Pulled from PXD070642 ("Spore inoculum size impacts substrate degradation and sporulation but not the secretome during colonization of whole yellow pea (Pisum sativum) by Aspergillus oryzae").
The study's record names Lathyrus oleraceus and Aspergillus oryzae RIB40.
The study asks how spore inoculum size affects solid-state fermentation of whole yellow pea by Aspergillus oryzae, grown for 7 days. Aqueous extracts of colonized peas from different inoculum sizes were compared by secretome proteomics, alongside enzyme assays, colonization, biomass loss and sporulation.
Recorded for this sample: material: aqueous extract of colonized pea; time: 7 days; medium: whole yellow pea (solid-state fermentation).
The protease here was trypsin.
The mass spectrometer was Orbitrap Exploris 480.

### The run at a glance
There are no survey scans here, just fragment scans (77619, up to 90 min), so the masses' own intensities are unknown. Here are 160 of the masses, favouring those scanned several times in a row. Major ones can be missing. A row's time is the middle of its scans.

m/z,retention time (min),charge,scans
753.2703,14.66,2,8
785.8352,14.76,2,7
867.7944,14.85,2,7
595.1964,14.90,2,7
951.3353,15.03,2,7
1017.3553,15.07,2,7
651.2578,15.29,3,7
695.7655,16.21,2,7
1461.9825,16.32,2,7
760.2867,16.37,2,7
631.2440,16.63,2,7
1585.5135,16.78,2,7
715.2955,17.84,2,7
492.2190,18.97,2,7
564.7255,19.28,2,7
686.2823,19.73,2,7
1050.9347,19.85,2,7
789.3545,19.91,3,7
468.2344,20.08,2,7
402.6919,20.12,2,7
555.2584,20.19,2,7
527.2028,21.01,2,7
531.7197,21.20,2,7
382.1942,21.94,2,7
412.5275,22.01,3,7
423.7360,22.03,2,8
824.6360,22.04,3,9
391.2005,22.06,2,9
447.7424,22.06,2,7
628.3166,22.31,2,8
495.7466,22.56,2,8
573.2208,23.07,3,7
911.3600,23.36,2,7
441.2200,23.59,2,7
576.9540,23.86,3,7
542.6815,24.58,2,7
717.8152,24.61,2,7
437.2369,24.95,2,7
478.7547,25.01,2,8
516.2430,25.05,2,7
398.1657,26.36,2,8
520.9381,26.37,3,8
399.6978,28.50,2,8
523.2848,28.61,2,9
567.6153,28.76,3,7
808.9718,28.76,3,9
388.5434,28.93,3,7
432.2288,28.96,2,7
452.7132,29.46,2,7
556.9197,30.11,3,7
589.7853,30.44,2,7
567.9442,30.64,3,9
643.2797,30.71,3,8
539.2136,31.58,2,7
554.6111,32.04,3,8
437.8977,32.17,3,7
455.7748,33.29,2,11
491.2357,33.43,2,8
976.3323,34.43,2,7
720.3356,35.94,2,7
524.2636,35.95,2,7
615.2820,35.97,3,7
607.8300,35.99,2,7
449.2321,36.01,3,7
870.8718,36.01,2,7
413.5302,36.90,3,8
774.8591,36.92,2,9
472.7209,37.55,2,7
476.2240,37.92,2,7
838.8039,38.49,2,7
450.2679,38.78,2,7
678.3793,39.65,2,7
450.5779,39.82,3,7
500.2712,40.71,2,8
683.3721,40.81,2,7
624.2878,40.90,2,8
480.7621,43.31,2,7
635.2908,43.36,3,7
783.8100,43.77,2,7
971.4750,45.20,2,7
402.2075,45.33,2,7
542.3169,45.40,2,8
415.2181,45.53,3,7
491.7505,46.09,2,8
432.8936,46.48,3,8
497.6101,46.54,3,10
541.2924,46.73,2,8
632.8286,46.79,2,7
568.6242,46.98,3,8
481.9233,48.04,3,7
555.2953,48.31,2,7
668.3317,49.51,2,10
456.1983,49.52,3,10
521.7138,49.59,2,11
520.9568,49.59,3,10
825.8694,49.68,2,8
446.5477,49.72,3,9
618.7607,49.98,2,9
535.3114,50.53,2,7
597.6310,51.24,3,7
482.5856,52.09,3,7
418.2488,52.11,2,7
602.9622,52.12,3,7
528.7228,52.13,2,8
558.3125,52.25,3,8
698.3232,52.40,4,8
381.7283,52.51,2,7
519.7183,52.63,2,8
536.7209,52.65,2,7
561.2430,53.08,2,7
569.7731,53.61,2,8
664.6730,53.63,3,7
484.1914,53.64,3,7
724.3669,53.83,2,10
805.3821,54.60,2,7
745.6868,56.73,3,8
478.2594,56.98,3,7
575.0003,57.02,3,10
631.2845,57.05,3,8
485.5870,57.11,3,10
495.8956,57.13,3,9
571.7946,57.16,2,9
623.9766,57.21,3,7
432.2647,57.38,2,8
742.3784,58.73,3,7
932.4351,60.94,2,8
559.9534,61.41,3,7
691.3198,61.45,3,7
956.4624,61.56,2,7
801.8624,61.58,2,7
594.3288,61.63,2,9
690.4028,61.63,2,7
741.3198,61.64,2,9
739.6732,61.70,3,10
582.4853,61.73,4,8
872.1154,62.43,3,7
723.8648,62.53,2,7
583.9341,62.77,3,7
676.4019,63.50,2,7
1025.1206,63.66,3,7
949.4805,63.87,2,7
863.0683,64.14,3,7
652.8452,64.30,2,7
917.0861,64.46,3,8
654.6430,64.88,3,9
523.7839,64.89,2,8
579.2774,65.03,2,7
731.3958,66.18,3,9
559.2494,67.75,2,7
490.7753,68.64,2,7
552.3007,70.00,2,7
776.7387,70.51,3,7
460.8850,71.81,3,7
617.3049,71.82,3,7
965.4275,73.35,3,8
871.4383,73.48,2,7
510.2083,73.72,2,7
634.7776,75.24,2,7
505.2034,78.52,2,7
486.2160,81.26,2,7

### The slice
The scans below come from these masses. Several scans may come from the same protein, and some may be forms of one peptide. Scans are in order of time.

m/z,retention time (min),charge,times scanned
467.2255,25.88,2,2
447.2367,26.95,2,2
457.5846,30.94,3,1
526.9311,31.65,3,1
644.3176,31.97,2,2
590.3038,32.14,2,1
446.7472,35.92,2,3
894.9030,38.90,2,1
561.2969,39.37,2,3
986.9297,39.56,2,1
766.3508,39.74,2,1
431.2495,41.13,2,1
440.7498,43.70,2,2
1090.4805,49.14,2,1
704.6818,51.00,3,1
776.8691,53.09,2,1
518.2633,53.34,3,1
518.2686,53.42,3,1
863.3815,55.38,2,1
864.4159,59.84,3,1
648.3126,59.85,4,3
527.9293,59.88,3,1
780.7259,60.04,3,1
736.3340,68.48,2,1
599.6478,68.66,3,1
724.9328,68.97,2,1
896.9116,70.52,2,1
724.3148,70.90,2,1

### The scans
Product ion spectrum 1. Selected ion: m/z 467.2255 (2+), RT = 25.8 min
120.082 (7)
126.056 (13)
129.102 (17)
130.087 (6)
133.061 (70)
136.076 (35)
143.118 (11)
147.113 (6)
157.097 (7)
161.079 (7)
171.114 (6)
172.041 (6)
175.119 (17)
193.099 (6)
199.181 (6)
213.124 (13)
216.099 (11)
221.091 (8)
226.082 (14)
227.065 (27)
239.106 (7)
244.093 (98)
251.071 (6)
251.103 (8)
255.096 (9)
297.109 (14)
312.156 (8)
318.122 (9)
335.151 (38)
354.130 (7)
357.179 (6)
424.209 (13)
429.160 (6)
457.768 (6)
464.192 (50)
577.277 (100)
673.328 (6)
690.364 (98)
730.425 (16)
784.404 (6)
Hits:
  DQIIEC[Carbamidomethyl]R (secure)
Assignments: 175.119 (y1), 216.099 (a2), 226.082 (b2-H2O), 227.065 (b2-NH3), 244.093 (b2), 318.122 (y2-NH3), 335.151 (y2), 357.179 (b3), 464.192 (y3), 577.277 (y4), 673.328 (y5-NH3), 690.364 (y5)

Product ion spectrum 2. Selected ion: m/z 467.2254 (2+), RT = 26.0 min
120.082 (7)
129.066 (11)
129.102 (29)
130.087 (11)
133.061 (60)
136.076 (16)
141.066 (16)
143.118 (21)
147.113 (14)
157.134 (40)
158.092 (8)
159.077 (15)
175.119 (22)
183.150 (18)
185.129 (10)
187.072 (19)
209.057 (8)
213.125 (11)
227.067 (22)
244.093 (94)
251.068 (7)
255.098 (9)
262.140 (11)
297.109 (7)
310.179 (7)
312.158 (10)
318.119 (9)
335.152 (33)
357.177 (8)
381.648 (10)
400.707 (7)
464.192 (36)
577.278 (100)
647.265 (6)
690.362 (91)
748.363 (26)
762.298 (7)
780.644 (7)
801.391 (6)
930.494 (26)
The same precursor as scan 1 and at about the same time. The peaks in common include scan 1's b2, b3, y1, y2, y3, y4 and y5.
Hits:
  DQIIEC[Carbamidomethyl]R (secure)
Assignments: 158.092 (y1-NH3), 175.119 (y1), 227.067 (b2-NH3), 244.093 (b2), 335.152 (y2), 357.177 (b3), 400.707 (y6-H2O++), 464.192 (y3), 577.278 (y4), 690.362 (y5), 801.391 (y6-NH3)

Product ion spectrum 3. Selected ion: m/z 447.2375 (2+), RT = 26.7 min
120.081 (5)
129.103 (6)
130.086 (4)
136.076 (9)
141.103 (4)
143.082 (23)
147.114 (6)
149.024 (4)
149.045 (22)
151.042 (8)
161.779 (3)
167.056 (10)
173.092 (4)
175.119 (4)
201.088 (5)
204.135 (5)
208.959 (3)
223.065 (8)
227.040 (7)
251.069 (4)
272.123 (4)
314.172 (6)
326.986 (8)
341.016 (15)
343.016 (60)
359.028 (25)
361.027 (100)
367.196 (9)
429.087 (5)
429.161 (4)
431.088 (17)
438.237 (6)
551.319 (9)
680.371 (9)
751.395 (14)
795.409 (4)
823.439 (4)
Hits:
  AAAELAYGK (secure)
Assignments: 129.103 (y1-H2O), 130.086 (y1-NH3), 136.076 (imm(Y)), 143.082 (b2), 147.114 (y1), 204.135 (y2), 272.123 (internal-AAE), 314.172 (internal-AEL), 367.196 (y3), 438.237 (y4), 551.319 (y5), 680.371 (y6), 751.395 (y7)

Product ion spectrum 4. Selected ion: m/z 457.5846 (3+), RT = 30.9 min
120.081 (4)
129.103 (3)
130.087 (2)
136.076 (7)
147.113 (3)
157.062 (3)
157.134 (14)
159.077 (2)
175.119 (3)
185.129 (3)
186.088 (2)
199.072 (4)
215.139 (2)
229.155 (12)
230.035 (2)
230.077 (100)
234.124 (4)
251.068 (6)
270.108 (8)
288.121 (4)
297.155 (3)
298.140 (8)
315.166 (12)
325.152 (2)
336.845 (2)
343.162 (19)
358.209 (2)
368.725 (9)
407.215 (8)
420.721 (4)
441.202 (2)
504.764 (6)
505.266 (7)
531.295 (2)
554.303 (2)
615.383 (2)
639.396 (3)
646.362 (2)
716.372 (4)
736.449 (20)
Hits:
  ALDTAYPAARPPK (uncertain)
Assignments: 129.103 (y1-H2O), 130.087 (y1-NH3), 136.076 (imm(Y)), 147.113 (y1), 157.134 (a2), 185.129 (b2), 270.108 (internal-DTA-H2O), 288.121 (internal-DTA), 368.725 (y7++), 639.396 (y6), 736.449 (y7)

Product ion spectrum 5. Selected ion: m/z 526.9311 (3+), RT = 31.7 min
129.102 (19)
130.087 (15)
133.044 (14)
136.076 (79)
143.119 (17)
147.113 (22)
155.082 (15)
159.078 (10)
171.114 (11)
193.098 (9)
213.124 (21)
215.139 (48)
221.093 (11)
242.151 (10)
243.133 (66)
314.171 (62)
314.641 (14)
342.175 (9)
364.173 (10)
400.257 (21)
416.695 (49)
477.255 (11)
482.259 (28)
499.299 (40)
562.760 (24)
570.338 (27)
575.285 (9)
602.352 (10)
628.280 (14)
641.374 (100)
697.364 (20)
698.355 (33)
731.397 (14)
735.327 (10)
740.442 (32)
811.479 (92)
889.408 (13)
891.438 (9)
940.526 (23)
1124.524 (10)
Hits:
  YKEPGIC[Carbamidomethyl]ETTPGVK (probable)
Assignments: 129.102 (y1-H2O), 130.087 (y1-NH3), 133.044 (imm(C(cam))), 136.076 (imm(Y)), 147.113 (y1), 242.151 (y5-H2O++), 400.257 (y4), 575.285 (b5), 602.352 (y6), 731.397 (y7)

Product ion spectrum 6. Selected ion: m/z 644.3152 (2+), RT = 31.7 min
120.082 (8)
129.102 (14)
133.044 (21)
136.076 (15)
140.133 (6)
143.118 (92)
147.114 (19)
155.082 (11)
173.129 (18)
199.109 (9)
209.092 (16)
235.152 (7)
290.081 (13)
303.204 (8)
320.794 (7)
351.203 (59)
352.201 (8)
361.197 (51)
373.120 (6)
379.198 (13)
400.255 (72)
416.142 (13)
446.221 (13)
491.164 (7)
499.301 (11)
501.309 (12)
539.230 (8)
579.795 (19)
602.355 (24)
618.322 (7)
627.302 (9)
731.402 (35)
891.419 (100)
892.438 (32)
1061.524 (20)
Against scan 5, the neutral mass is about 291.16 Da lighter. The peaks in common include scan 5's y1, y4, y6 and y7.
Hits:
  EPGIC[Carbamidomethyl]ETTPGVK (secure)
Assignments: 129.102 (y1-H2O), 133.044 (imm(C(cam))), 147.114 (y1), 155.082 (internal-PG), 199.109 (a2), 209.092 (b2-H2O), 290.081 (internal-C[Carbamidomethyl]E), 303.204 (y3), 379.198 (b4-H2O), 400.255 (y4), 446.221 (y8++), 501.309 (y5), 539.230 (b5-H2O), 579.795 (y11++), 602.355 (y6), 731.402 (y7), 891.419 (y8), 1061.524 (y10)

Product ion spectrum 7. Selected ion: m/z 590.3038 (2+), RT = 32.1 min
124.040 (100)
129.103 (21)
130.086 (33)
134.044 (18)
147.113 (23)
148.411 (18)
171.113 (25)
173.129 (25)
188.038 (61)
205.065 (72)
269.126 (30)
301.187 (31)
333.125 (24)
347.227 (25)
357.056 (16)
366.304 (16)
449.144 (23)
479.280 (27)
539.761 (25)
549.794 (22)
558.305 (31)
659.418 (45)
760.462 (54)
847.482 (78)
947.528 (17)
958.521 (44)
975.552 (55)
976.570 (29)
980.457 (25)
Hits:
  GM[Oxidation]QSTGAIASLK (secure)
Assignments: 129.103 (y1-H2O), 130.086 (y1-NH3), 147.113 (y1), 205.065 (b2), 269.126 (b3-CH4SO), 333.125 (b3), 347.227 (y3), 479.280 (y10-H2O++), 558.305 (parent-CH4SO++), 659.418 (y7), 760.462 (y8), 847.482 (y9), 958.521 (y10-NH3), 975.552 (y10)

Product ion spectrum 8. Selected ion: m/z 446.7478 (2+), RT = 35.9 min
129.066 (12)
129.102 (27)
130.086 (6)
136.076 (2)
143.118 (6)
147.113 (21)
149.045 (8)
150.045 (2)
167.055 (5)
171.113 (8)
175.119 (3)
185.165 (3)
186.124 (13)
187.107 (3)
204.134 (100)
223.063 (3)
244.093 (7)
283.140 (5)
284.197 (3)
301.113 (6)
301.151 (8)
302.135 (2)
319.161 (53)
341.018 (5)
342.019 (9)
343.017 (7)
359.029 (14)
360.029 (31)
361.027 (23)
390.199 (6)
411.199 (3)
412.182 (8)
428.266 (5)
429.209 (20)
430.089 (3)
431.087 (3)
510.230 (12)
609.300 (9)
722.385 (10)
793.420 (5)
Hits:
  VALVYGDR (probable)
Assignments: 136.076 (imm(Y)), 143.118 (a2), 171.113 (b2), 175.119 (y1), 284.197 (b3), 510.230 (y4), 609.300 (y5), 722.385 (y6), 793.420 (y7)

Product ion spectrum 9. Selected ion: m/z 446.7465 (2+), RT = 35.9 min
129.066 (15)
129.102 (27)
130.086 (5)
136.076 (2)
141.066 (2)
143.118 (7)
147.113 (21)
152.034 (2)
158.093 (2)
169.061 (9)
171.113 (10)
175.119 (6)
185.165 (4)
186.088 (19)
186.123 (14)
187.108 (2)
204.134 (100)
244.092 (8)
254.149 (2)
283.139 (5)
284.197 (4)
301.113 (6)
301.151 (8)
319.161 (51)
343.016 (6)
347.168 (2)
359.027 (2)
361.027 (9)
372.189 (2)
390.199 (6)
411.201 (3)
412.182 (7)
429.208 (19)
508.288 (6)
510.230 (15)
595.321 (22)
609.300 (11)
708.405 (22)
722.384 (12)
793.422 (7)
Same precursor as scan 8 and at about the same time. Recurring here: scan 8's b2, b3, y1, y4, y5, y6 and y7.
Hits:
  VALVYGDR (secure)
Assignments: 136.076 (imm(Y)), 143.118 (a2), 158.093 (y1-NH3), 171.113 (b2), 175.119 (y1), 284.197 (b3), 347.168 (y3), 510.230 (y4), 609.300 (y5), 722.384 (y6), 793.422 (y7)

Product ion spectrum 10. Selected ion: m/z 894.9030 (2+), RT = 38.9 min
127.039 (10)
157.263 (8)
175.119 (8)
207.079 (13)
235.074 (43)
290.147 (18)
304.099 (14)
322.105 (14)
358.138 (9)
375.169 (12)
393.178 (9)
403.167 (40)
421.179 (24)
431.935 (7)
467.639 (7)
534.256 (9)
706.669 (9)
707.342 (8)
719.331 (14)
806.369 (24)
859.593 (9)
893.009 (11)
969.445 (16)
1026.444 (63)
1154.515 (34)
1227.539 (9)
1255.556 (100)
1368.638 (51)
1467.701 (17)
Hits:
  M[Oxidation]SSVITQGYSSNIDDR (secure)
Assignments: 175.119 (y1), 207.079 (a2), 235.074 (b2), 290.147 (y2), 304.099 (b3-H2O), 322.105 (b3), 393.178 (a4), 403.167 (b4-H2O), 421.179 (b4), 534.256 (b5), 719.331 (y6), 806.369 (y7), 969.445 (y8), 1026.444 (y9), 1154.515 (y10), 1255.556 (y11), 1368.638 (y12), 1467.701 (y13)

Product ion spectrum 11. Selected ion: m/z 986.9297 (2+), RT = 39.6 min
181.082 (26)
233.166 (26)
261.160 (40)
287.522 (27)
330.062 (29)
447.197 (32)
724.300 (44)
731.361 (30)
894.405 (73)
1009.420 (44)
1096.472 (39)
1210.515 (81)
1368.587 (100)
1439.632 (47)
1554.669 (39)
Hits:
  IFGTDAGTNSDGINSC[Carbamidomethyl]TDK (probable)
Assignments: 233.166 (a2), 261.160 (b2), 724.300 (y6), 894.405 (y8), 1009.420 (y9), 1096.472 (y10), 1210.515 (y11), 1368.587 (y13), 1439.632 (y14), 1554.669 (y15)

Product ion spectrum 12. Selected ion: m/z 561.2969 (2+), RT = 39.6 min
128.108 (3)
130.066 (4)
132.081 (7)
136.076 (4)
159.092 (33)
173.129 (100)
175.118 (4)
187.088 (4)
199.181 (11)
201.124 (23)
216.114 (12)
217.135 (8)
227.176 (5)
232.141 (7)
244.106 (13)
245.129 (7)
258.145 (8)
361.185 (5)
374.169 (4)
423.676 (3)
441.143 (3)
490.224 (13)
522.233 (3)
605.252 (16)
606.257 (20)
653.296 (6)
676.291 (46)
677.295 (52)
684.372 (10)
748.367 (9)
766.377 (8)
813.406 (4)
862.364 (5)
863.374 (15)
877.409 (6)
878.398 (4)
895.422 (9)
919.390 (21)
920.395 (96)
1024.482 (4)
Hits:
  ILELGSTC[Carbamidomethyl]TK (favoured)
Assignments: 199.181 (a2), 227.176 (b2), 653.296 (y6), 748.367 (y7-H2O), 766.377 (y7), 877.409 (y8-H2O), 878.398 (y8-NH3), 895.422 (y8)

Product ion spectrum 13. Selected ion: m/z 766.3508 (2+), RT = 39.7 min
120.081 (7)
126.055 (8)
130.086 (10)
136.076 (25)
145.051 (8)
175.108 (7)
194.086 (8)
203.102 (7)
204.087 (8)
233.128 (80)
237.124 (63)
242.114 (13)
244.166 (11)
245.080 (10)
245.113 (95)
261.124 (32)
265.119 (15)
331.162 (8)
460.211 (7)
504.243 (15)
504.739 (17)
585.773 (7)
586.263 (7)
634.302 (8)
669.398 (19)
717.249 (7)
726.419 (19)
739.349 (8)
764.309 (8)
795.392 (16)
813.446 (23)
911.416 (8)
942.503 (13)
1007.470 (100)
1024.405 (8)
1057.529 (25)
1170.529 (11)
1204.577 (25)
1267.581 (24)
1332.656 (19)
Hits:
  TYPYPDGYTTEPK (probable)
Assignments: 130.086 (y1-NH3), 136.076 (imm(Y)), 237.124 (a2), 244.166 (y2), 265.119 (b2), 504.243 (y9++), 585.773 (y10++), 634.302 (y11++), 795.392 (y7), 1007.470 (y9), 1170.529 (y10), 1267.581 (y11)

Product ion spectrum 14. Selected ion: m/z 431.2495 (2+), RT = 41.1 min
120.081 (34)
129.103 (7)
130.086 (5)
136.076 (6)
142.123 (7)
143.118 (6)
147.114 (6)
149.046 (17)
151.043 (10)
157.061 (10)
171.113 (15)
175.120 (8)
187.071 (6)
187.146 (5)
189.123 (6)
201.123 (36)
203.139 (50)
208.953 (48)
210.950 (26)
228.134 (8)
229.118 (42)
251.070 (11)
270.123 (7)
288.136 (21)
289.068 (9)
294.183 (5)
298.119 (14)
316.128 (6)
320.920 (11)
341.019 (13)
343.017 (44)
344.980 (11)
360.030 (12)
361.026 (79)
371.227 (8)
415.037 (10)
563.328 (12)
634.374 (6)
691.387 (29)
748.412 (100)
Hits:
  IGGAFLQR (favoured)
Assignments: 120.081 (imm(F)), 143.118 (a2), 171.113 (b2), 175.120 (y1), 228.134 (b3), 563.328 (y4), 634.374 (y5), 691.387 (y6), 748.412 (y7)

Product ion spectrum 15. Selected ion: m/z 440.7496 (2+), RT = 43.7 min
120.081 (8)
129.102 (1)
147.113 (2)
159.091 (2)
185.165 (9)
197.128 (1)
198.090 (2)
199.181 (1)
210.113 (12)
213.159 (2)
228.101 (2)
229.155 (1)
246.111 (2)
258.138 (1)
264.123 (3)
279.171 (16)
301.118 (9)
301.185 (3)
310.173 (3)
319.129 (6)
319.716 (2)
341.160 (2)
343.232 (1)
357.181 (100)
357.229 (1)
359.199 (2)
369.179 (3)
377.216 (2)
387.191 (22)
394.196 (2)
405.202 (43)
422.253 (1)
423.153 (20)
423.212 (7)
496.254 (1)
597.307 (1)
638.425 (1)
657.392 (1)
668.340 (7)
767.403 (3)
Hits:
  IVATWYK (probable)
Assignments: 129.102 (y1-H2O), 147.113 (y1), 159.091 (imm(W)), 185.165 (a2), 213.159 (b2), 310.173 (y2), 496.254 (y3), 597.307 (y4), 668.340 (y5), 767.403 (y6)

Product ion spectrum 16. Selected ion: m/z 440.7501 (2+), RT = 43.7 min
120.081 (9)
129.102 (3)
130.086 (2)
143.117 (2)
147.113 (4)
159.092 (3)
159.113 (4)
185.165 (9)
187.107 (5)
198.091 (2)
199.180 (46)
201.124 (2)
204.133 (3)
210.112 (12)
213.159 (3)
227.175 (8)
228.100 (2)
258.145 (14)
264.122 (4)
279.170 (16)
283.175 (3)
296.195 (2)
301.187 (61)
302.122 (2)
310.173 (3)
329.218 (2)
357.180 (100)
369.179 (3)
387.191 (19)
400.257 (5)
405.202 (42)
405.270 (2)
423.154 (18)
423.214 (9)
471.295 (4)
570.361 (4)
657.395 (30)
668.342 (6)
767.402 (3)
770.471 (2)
The same precursor as scan 15 and at about the same time. Shared peaks include scan 15's b2, y1, y2, y5 and y6.
Hits:
  IVATWYK (probable)
Assignments: 129.102 (y1-H2O), 130.086 (y1-NH3), 147.113 (y1), 159.092 (imm(W)), 185.165 (a2), 213.159 (b2), 310.173 (y2), 668.342 (y5), 767.402 (y6)

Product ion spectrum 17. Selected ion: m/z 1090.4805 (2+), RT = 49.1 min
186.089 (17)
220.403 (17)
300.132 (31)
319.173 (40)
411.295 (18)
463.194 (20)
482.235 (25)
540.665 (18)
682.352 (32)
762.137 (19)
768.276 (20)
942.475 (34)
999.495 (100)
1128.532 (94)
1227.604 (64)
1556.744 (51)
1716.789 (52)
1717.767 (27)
Hits:
  ANNYC[Carbamidomethyl]SNQVEGPYSLYSGR as its M+1 isotope (secure)
Assignments: 186.089 (b2), 300.132 (b3), 319.173 (y3), 463.194 (b4), 482.235 (y4), 682.352 (y6), 942.475 (y8), 999.495 (y9), 1128.532 (y10), 1227.604 (y11), 1556.744 (y14), 1716.789 (y15)

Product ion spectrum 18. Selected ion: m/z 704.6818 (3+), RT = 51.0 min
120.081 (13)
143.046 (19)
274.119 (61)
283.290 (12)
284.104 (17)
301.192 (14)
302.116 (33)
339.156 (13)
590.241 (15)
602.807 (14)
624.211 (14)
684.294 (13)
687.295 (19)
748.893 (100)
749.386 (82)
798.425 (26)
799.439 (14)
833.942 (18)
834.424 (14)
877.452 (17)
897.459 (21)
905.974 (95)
Hits:
  DWGSAVPIAADRETEVNGPK (probable)
Assignments: 274.119 (a2), 284.104 (b2-H2O), 301.192 (y3), 302.116 (b2), 748.893 (y14++), 798.425 (y15++), 833.942 (y16++), 877.452 (y17++), 897.459 (b9), 905.974 (y18++)

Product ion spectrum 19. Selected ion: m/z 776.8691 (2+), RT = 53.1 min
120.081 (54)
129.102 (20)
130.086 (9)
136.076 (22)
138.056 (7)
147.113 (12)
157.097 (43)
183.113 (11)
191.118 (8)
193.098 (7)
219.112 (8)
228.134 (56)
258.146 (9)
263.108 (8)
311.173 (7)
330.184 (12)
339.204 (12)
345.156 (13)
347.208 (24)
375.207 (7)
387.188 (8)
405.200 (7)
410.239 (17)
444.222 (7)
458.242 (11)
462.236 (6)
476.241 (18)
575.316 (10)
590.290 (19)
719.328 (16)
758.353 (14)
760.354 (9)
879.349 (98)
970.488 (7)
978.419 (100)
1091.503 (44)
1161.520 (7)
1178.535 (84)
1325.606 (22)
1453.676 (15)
Hits:
  VGAFSLVC[Carbamidomethyl]ENAEEK (secure)
Assignments: 120.081 (imm(F)), 129.102 (a2), 130.086 (y1-NH3), 147.113 (y1), 157.097 (b2), 191.118 (internal-AF-CO), 219.112 (internal-AF), 228.134 (b3), 258.146 (y2-H2O), 347.208 (a4), 375.207 (b4), 387.188 (y3-H2O), 405.200 (y3), 444.222 (b5-H2O), 462.236 (b5), 476.241 (y4), 575.316 (b6), 719.328 (y6), 879.349 (y7), 978.419 (y8), 1091.503 (y9), 1161.520 (y10-NH3), 1178.535 (y10), 1325.606 (y11), 1453.676 (y13)

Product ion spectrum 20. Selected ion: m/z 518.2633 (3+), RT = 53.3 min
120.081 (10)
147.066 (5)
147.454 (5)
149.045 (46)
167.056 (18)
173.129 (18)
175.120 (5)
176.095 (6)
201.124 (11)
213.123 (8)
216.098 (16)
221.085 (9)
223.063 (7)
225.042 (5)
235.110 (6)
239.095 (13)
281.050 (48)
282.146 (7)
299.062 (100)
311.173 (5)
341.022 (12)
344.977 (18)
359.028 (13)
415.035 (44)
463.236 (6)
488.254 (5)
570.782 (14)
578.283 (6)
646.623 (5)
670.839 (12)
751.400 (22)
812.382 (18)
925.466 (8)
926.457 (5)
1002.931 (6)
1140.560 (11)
Hits:
  [Acetyl]-AVSISQISFEHHR (probable)
Assignments: 120.081 (imm(F)), 175.120 (y1), 213.123 (b2), 282.146 (b3-H2O), 463.236 (y7++), 570.782 (y9++), 578.283 (y4), 670.839 (y11++), 812.382 (y6), 925.466 (y7), 1140.560 (y9)

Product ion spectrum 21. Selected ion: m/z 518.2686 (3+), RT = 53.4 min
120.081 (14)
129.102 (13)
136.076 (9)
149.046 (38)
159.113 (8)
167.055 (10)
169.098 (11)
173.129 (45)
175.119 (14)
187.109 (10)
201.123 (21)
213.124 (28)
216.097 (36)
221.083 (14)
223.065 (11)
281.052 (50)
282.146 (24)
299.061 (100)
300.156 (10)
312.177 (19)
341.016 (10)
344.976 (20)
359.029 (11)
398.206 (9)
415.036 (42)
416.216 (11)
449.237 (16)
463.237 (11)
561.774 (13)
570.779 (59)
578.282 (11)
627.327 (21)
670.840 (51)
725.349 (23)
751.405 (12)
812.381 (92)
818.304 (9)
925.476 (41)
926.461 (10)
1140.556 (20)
The same precursor as scan 20 and at about the same time. The peaks in common include that scan's b2, y1, y4, y6, y7++, y9, y9++ and y11++.
Hits:
  [Acetyl]-AVSISQISFEHHR (secure)
Assignments: 120.081 (imm(F)), 159.113 (internal-VS-CO), 169.098 (internal-VS-H2O), 173.129 (internal-SI-CO), 175.119 (y1), 187.109 (internal-VS), 201.123 (internal-SI), 213.124 (b2), 216.097 (internal-SQ), 282.146 (b3-H2O), 300.156 (b3), 312.177 (y2), 416.216 (internal-SISQ), 449.237 (y3), 463.237 (y7++), 561.774 (y9-H2O++), 570.779 (y9++), 578.282 (y4), 627.327 (y10++), 670.840 (y11++), 725.349 (y5), 812.381 (y6), 1140.556 (y9)

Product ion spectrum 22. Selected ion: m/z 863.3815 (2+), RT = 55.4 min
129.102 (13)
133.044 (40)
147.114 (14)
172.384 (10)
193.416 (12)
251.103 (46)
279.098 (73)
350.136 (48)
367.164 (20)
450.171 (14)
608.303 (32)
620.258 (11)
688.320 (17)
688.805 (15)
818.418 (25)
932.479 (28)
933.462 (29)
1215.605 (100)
Hits:
  DYAC[Carbamidomethyl]PWNGGEEVSLK as its M+1 isotope (probable)
Assignments: 129.102 (y1-H2O), 133.044 (imm(C(cam))), 147.114 (y1), 251.103 (a2), 279.098 (b2), 350.136 (b3), 608.303 (y11++), 688.320 (y12++), 818.418 (y8), 932.479 (y9), 1215.605 (y11)

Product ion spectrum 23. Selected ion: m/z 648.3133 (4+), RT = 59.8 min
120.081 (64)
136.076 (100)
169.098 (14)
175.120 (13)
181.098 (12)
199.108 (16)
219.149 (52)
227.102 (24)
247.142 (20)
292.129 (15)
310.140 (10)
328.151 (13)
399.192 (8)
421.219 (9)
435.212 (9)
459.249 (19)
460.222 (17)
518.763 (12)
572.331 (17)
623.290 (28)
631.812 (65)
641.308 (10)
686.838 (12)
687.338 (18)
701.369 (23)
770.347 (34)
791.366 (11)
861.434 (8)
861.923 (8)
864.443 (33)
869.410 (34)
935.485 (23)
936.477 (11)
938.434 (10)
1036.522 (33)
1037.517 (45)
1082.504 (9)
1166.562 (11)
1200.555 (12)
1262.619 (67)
Hits:
  VFEAGHEVPAYQPETAYEIFHR (secure)
Assignments: 120.081 (imm(F)), 136.076 (imm(Y)), 169.098 (internal-PA), 175.120 (y1), 199.108 (internal-PE-CO), 219.149 (a2), 227.102 (internal-PE), 247.142 (b2), 292.129 (internal-YQ), 310.140 (internal-PET-H2O), 328.151 (internal-PET), 435.212 (b8++), 459.249 (y3), 460.222 (internal-PAYQ), 518.763 (y8++), 572.331 (y4), 623.290 (b6-H2O), 631.812 (y10++), 641.308 (b6), 686.838 (y11-H2O++), 687.338 (y11-NH3++), 701.369 (y5), 770.347 (b7), 861.434 (y14++), 864.443 (y6), 869.410 (b8), 935.485 (y7), 1036.522 (y8), 1037.517 (b10), 1200.555 (b11), 1262.619 (y10)

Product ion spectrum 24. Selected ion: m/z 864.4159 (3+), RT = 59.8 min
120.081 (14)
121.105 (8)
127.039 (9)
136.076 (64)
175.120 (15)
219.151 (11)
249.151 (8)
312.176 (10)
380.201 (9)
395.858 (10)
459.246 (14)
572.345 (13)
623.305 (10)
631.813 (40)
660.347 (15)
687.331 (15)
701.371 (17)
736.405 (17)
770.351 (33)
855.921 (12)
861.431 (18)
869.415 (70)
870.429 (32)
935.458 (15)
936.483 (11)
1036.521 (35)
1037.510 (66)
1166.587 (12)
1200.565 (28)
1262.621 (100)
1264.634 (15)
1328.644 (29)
Hits:
  VFEAGHEVPAYQPETAYEIFHR as its M+1 isotope (secure)
Assignments: 120.081 (imm(F)), 136.076 (imm(Y)), 175.120 (y1), 219.151 (a2), 312.176 (y2), 459.246 (y3), 623.305 (b6-H2O), 631.813 (y10++), 687.331 (y11-NH3++), 701.371 (y5), 770.351 (b7), 861.431 (y14++), 869.415 (b8), 935.458 (y7), 1036.521 (y8), 1037.510 (b10), 1200.565 (b11), 1262.621 (y10), 1328.644 (b12)

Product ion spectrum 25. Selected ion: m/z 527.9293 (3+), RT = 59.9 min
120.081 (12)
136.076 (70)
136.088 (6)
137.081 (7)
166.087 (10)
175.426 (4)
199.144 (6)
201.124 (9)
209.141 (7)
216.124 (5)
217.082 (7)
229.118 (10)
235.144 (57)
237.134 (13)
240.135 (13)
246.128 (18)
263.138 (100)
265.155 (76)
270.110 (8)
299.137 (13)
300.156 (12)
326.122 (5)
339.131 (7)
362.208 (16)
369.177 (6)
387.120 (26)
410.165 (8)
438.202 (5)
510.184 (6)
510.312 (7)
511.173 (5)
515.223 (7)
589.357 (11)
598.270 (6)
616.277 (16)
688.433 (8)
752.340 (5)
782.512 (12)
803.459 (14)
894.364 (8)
Hits:
  HVYDTYDVTDLIK (secure)
Assignments: 136.076 (imm(Y)), 137.081 (imm(Y) M+1), 209.141 (a2), 237.134 (b2), 515.223 (b4), 589.357 (y5), 598.270 (b5-H2O), 616.277 (b5), 688.433 (y6), 803.459 (y7), 894.364 (b7)

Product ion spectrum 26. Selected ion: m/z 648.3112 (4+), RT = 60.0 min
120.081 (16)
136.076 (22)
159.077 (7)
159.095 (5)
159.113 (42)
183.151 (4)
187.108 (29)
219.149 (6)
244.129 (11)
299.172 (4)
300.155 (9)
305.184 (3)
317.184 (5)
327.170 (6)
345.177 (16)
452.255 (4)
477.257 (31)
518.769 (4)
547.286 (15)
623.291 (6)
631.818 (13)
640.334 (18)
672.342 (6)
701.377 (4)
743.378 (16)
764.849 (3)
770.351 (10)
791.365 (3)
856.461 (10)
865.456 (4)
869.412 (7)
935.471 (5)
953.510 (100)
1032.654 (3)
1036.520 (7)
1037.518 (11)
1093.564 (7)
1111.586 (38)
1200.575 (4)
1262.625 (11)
Same precursor as scan 23 and at about the same time. Recurring here: that scan's b10, b11, y5, y7, y8, y8++, y10 and y10++.
Hits:
  VFEAGHEVPAYQPETAYEIFHR (probable)
Assignments: 120.081 (imm(F)), 136.076 (imm(Y)), 219.149 (a2), 518.769 (y8++), 623.291 (b6-H2O), 631.818 (y10++), 701.377 (y5), 770.351 (b7), 869.412 (b8), 935.471 (y7), 1036.520 (y8), 1037.518 (b10), 1200.575 (b11), 1262.625 (y10)

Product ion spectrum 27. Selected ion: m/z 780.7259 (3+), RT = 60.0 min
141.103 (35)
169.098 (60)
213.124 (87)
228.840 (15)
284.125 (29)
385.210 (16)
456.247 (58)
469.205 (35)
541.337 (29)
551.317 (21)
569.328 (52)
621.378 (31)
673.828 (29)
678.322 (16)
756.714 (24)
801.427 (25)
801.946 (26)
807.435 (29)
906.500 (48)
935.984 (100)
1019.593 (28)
Hits:
  APADNPGDATTATHLVADAYLVR as its M+1 isotope (probable)
Assignments: 141.103 (a2), 169.098 (b2), 284.125 (internal-PAD), 469.205 (b5), 621.378 (y5), 756.714 (y22+++), 801.427 (y15++), 807.435 (y7), 906.500 (y8), 935.984 (y18++), 1019.593 (y9)

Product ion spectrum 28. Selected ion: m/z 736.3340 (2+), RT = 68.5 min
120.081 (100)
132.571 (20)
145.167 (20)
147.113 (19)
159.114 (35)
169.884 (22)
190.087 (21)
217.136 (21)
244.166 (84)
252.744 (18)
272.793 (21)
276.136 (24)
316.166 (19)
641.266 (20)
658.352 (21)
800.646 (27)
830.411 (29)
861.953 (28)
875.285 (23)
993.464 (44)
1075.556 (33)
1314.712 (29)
Hits:
  DSFQYGDWLDPK as its M+1 isotope (probable)
Assignments: 120.081 (imm(F)), 147.113 (y1), 244.166 (y2), 276.136 (internal-FQ), 641.266 (b5), 658.352 (y5), 830.411 (y7), 993.464 (y8)

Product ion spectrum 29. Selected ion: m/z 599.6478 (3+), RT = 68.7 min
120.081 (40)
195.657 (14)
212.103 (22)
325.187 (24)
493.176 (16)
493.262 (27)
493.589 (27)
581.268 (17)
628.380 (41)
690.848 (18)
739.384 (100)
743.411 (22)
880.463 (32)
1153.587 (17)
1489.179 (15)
Hits:
  FGIPNLC[Carbamidomethyl]LHDSPLGVR as its M+2 isotope (probable)
Assignments: 120.081 (imm(F)), 212.103 (internal-PN), 325.187 (internal-IPN), 493.262 (y13+++), 628.380 (y6), 690.848 (y12++), 739.384 (y13++), 743.411 (y7), 880.463 (y8), 1153.587 (y10)

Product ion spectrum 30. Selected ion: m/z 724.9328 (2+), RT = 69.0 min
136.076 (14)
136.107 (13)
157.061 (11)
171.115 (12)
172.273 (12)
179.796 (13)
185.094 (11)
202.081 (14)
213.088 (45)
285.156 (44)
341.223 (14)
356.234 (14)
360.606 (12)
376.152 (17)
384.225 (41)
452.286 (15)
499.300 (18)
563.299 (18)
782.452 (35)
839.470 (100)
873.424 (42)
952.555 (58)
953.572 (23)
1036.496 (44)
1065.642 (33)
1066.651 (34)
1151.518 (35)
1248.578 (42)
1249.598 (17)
Hits:
  GINVLLGPSVGPIGR (secure)
Assignments: 171.115 (b2), 185.094 (internal-PS), 285.156 (b3), 384.225 (b4), 499.300 (y5), 782.452 (y8), 839.470 (y9), 952.555 (y10), 1065.642 (y11), 1066.651 (y11 M+1)

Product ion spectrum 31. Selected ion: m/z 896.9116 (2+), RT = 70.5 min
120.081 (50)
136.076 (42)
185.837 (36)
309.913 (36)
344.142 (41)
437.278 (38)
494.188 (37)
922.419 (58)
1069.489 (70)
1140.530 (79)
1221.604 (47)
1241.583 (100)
Hits:
  YGPSFTAFFQEQNEK (probable)
Assignments: 120.081 (imm(F)), 136.076 (imm(Y)), 922.419 (y7), 1069.489 (y8), 1140.530 (y9), 1241.583 (y10)

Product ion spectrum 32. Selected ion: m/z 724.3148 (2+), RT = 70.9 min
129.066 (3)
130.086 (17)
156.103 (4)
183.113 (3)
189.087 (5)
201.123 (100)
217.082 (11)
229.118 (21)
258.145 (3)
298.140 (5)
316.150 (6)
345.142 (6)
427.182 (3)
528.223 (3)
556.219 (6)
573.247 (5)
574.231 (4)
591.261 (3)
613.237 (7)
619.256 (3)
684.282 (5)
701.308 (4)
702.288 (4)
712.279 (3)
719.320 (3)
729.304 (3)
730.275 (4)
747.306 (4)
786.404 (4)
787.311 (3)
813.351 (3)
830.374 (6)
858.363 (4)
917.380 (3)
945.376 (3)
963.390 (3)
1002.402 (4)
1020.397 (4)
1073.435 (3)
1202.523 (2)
Hits: unknown

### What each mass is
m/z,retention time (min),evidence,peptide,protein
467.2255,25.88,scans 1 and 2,DQIIEC[Carbamidomethyl]R,Carboxypeptidase (Q2U908)
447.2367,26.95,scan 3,AAAELAYGK,"DNA, SC003 (Q2UJK8)"
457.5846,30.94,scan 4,ALDTAYPAARPPK (uncertain),"bglF, if the peptide is right"
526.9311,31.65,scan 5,YKEPGIC[Carbamidomethyl]ETTPGVK,Carboxypeptidase (Q2U908)
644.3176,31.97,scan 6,EPGIC[Carbamidomethyl]ETTPGVK,Carboxypeptidase (Q2U908)
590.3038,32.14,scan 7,GM[Oxidation]QSTGAIASLK,bglF
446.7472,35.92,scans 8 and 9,VALVYGDR,Carboxypeptidase (Q2U908)
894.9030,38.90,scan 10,M[Oxidation]SSVITQGYSSNIDDR,bglF
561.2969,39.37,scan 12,ILELGSTC[Carbamidomethyl]TK (uncertain),"Carboxypeptidase (Q2U908), if the peptide is right"
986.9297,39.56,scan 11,IFGTDAGTNSDGINSC[Carbamidomethyl]TDK,bglF
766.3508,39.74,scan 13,TYPYPDGYTTEPK,bglF
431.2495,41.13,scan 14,IGGAFLQR (uncertain),"DNA, SC003 (Q2UJK8), if the peptide is right"
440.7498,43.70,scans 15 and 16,IVATWYK,bglF
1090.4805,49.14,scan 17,ANNYC[Carbamidomethyl]SNQVEGPYSLYSGR as its M+1 isotope,Carboxypeptidase (Q2U908)
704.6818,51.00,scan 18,DWGSAVPIAADRETEVNGPK,alpha-L-rhamnosidase (Q2TWH0)
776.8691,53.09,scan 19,VGAFSLVC[Carbamidomethyl]ENAEEK,"DNA, SC003 (Q2UJK8)"
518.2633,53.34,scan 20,[Acetyl]-AVSISQISFEHHR,alpha-L-rhamnosidase (Q2TWH0)
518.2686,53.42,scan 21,[Acetyl]-AVSISQISFEHHR,alpha-L-rhamnosidase (Q2TWH0)
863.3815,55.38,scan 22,DYAC[Carbamidomethyl]PWNGGEEVSLK as its M+1 isotope,Carboxypeptidase (Q2U908)
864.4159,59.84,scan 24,VFEAGHEVPAYQPETAYEIFHR as its M+1 isotope,Carboxypeptidase (Q2U908)
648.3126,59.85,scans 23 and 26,VFEAGHEVPAYQPETAYEIFHR,Carboxypeptidase (Q2U908)
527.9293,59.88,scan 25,HVYDTYDVTDLIK,alpha-L-rhamnosidase (Q2TWH0)
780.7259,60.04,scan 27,APADNPGDATTATHLVADAYLVR as its M+1 isotope,alpha-L-rhamnosidase (Q2TWH0)
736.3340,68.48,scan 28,DSFQYGDWLDPK as its M+1 isotope,alpha-L-rhamnosidase (Q2TWH0)
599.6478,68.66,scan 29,FGIPNLC[Carbamidomethyl]LHDSPLGVR as its M+2 isotope,bglF
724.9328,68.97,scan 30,GINVLLGPSVGPIGR,bglF
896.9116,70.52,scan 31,YGPSFTAFFQEQNEK,Carboxypeptidase (Q2U908)
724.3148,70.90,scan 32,no label,-

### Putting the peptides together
- Scans 1, 2, 5, 6, 8, 9, 17, 22, 23, 24, 26 and 31: 8 peptides of Carboxypeptidase (AO090701000220, Q2U908). These scans cover residues 44-57, 244-258, 327-333, 357-375, 451-473 and 512-533 of its 611 residues. Scan 12 may belong here too.
- Scans 3 and 19: 2 peptides of DNA, SC003 (AO090003001171, Q2UJK8). These scans cover residues 107-115 and 270-283 of its 412 residues. Scan 14 may belong here too.
- Scans 7, 10, 11, 13, 15, 16, 29 and 30: 7 peptides of Probable beta-glucosidase F (bglF, Q2UN12). These scans cover residues 95-110, 148-162, 190-201, 213-228, 343-349, 426-444 and 728-740 of its 866 residues. Scan 4 may belong here too.
- Scans 18, 20, 21, 25, 27 and 28: 5 peptides of alpha-L-rhamnosidase (AO090010000561, Q2TWH0). These scans cover residues 2-14, 110-129, 182-194 and 557-591 of its 842 residues.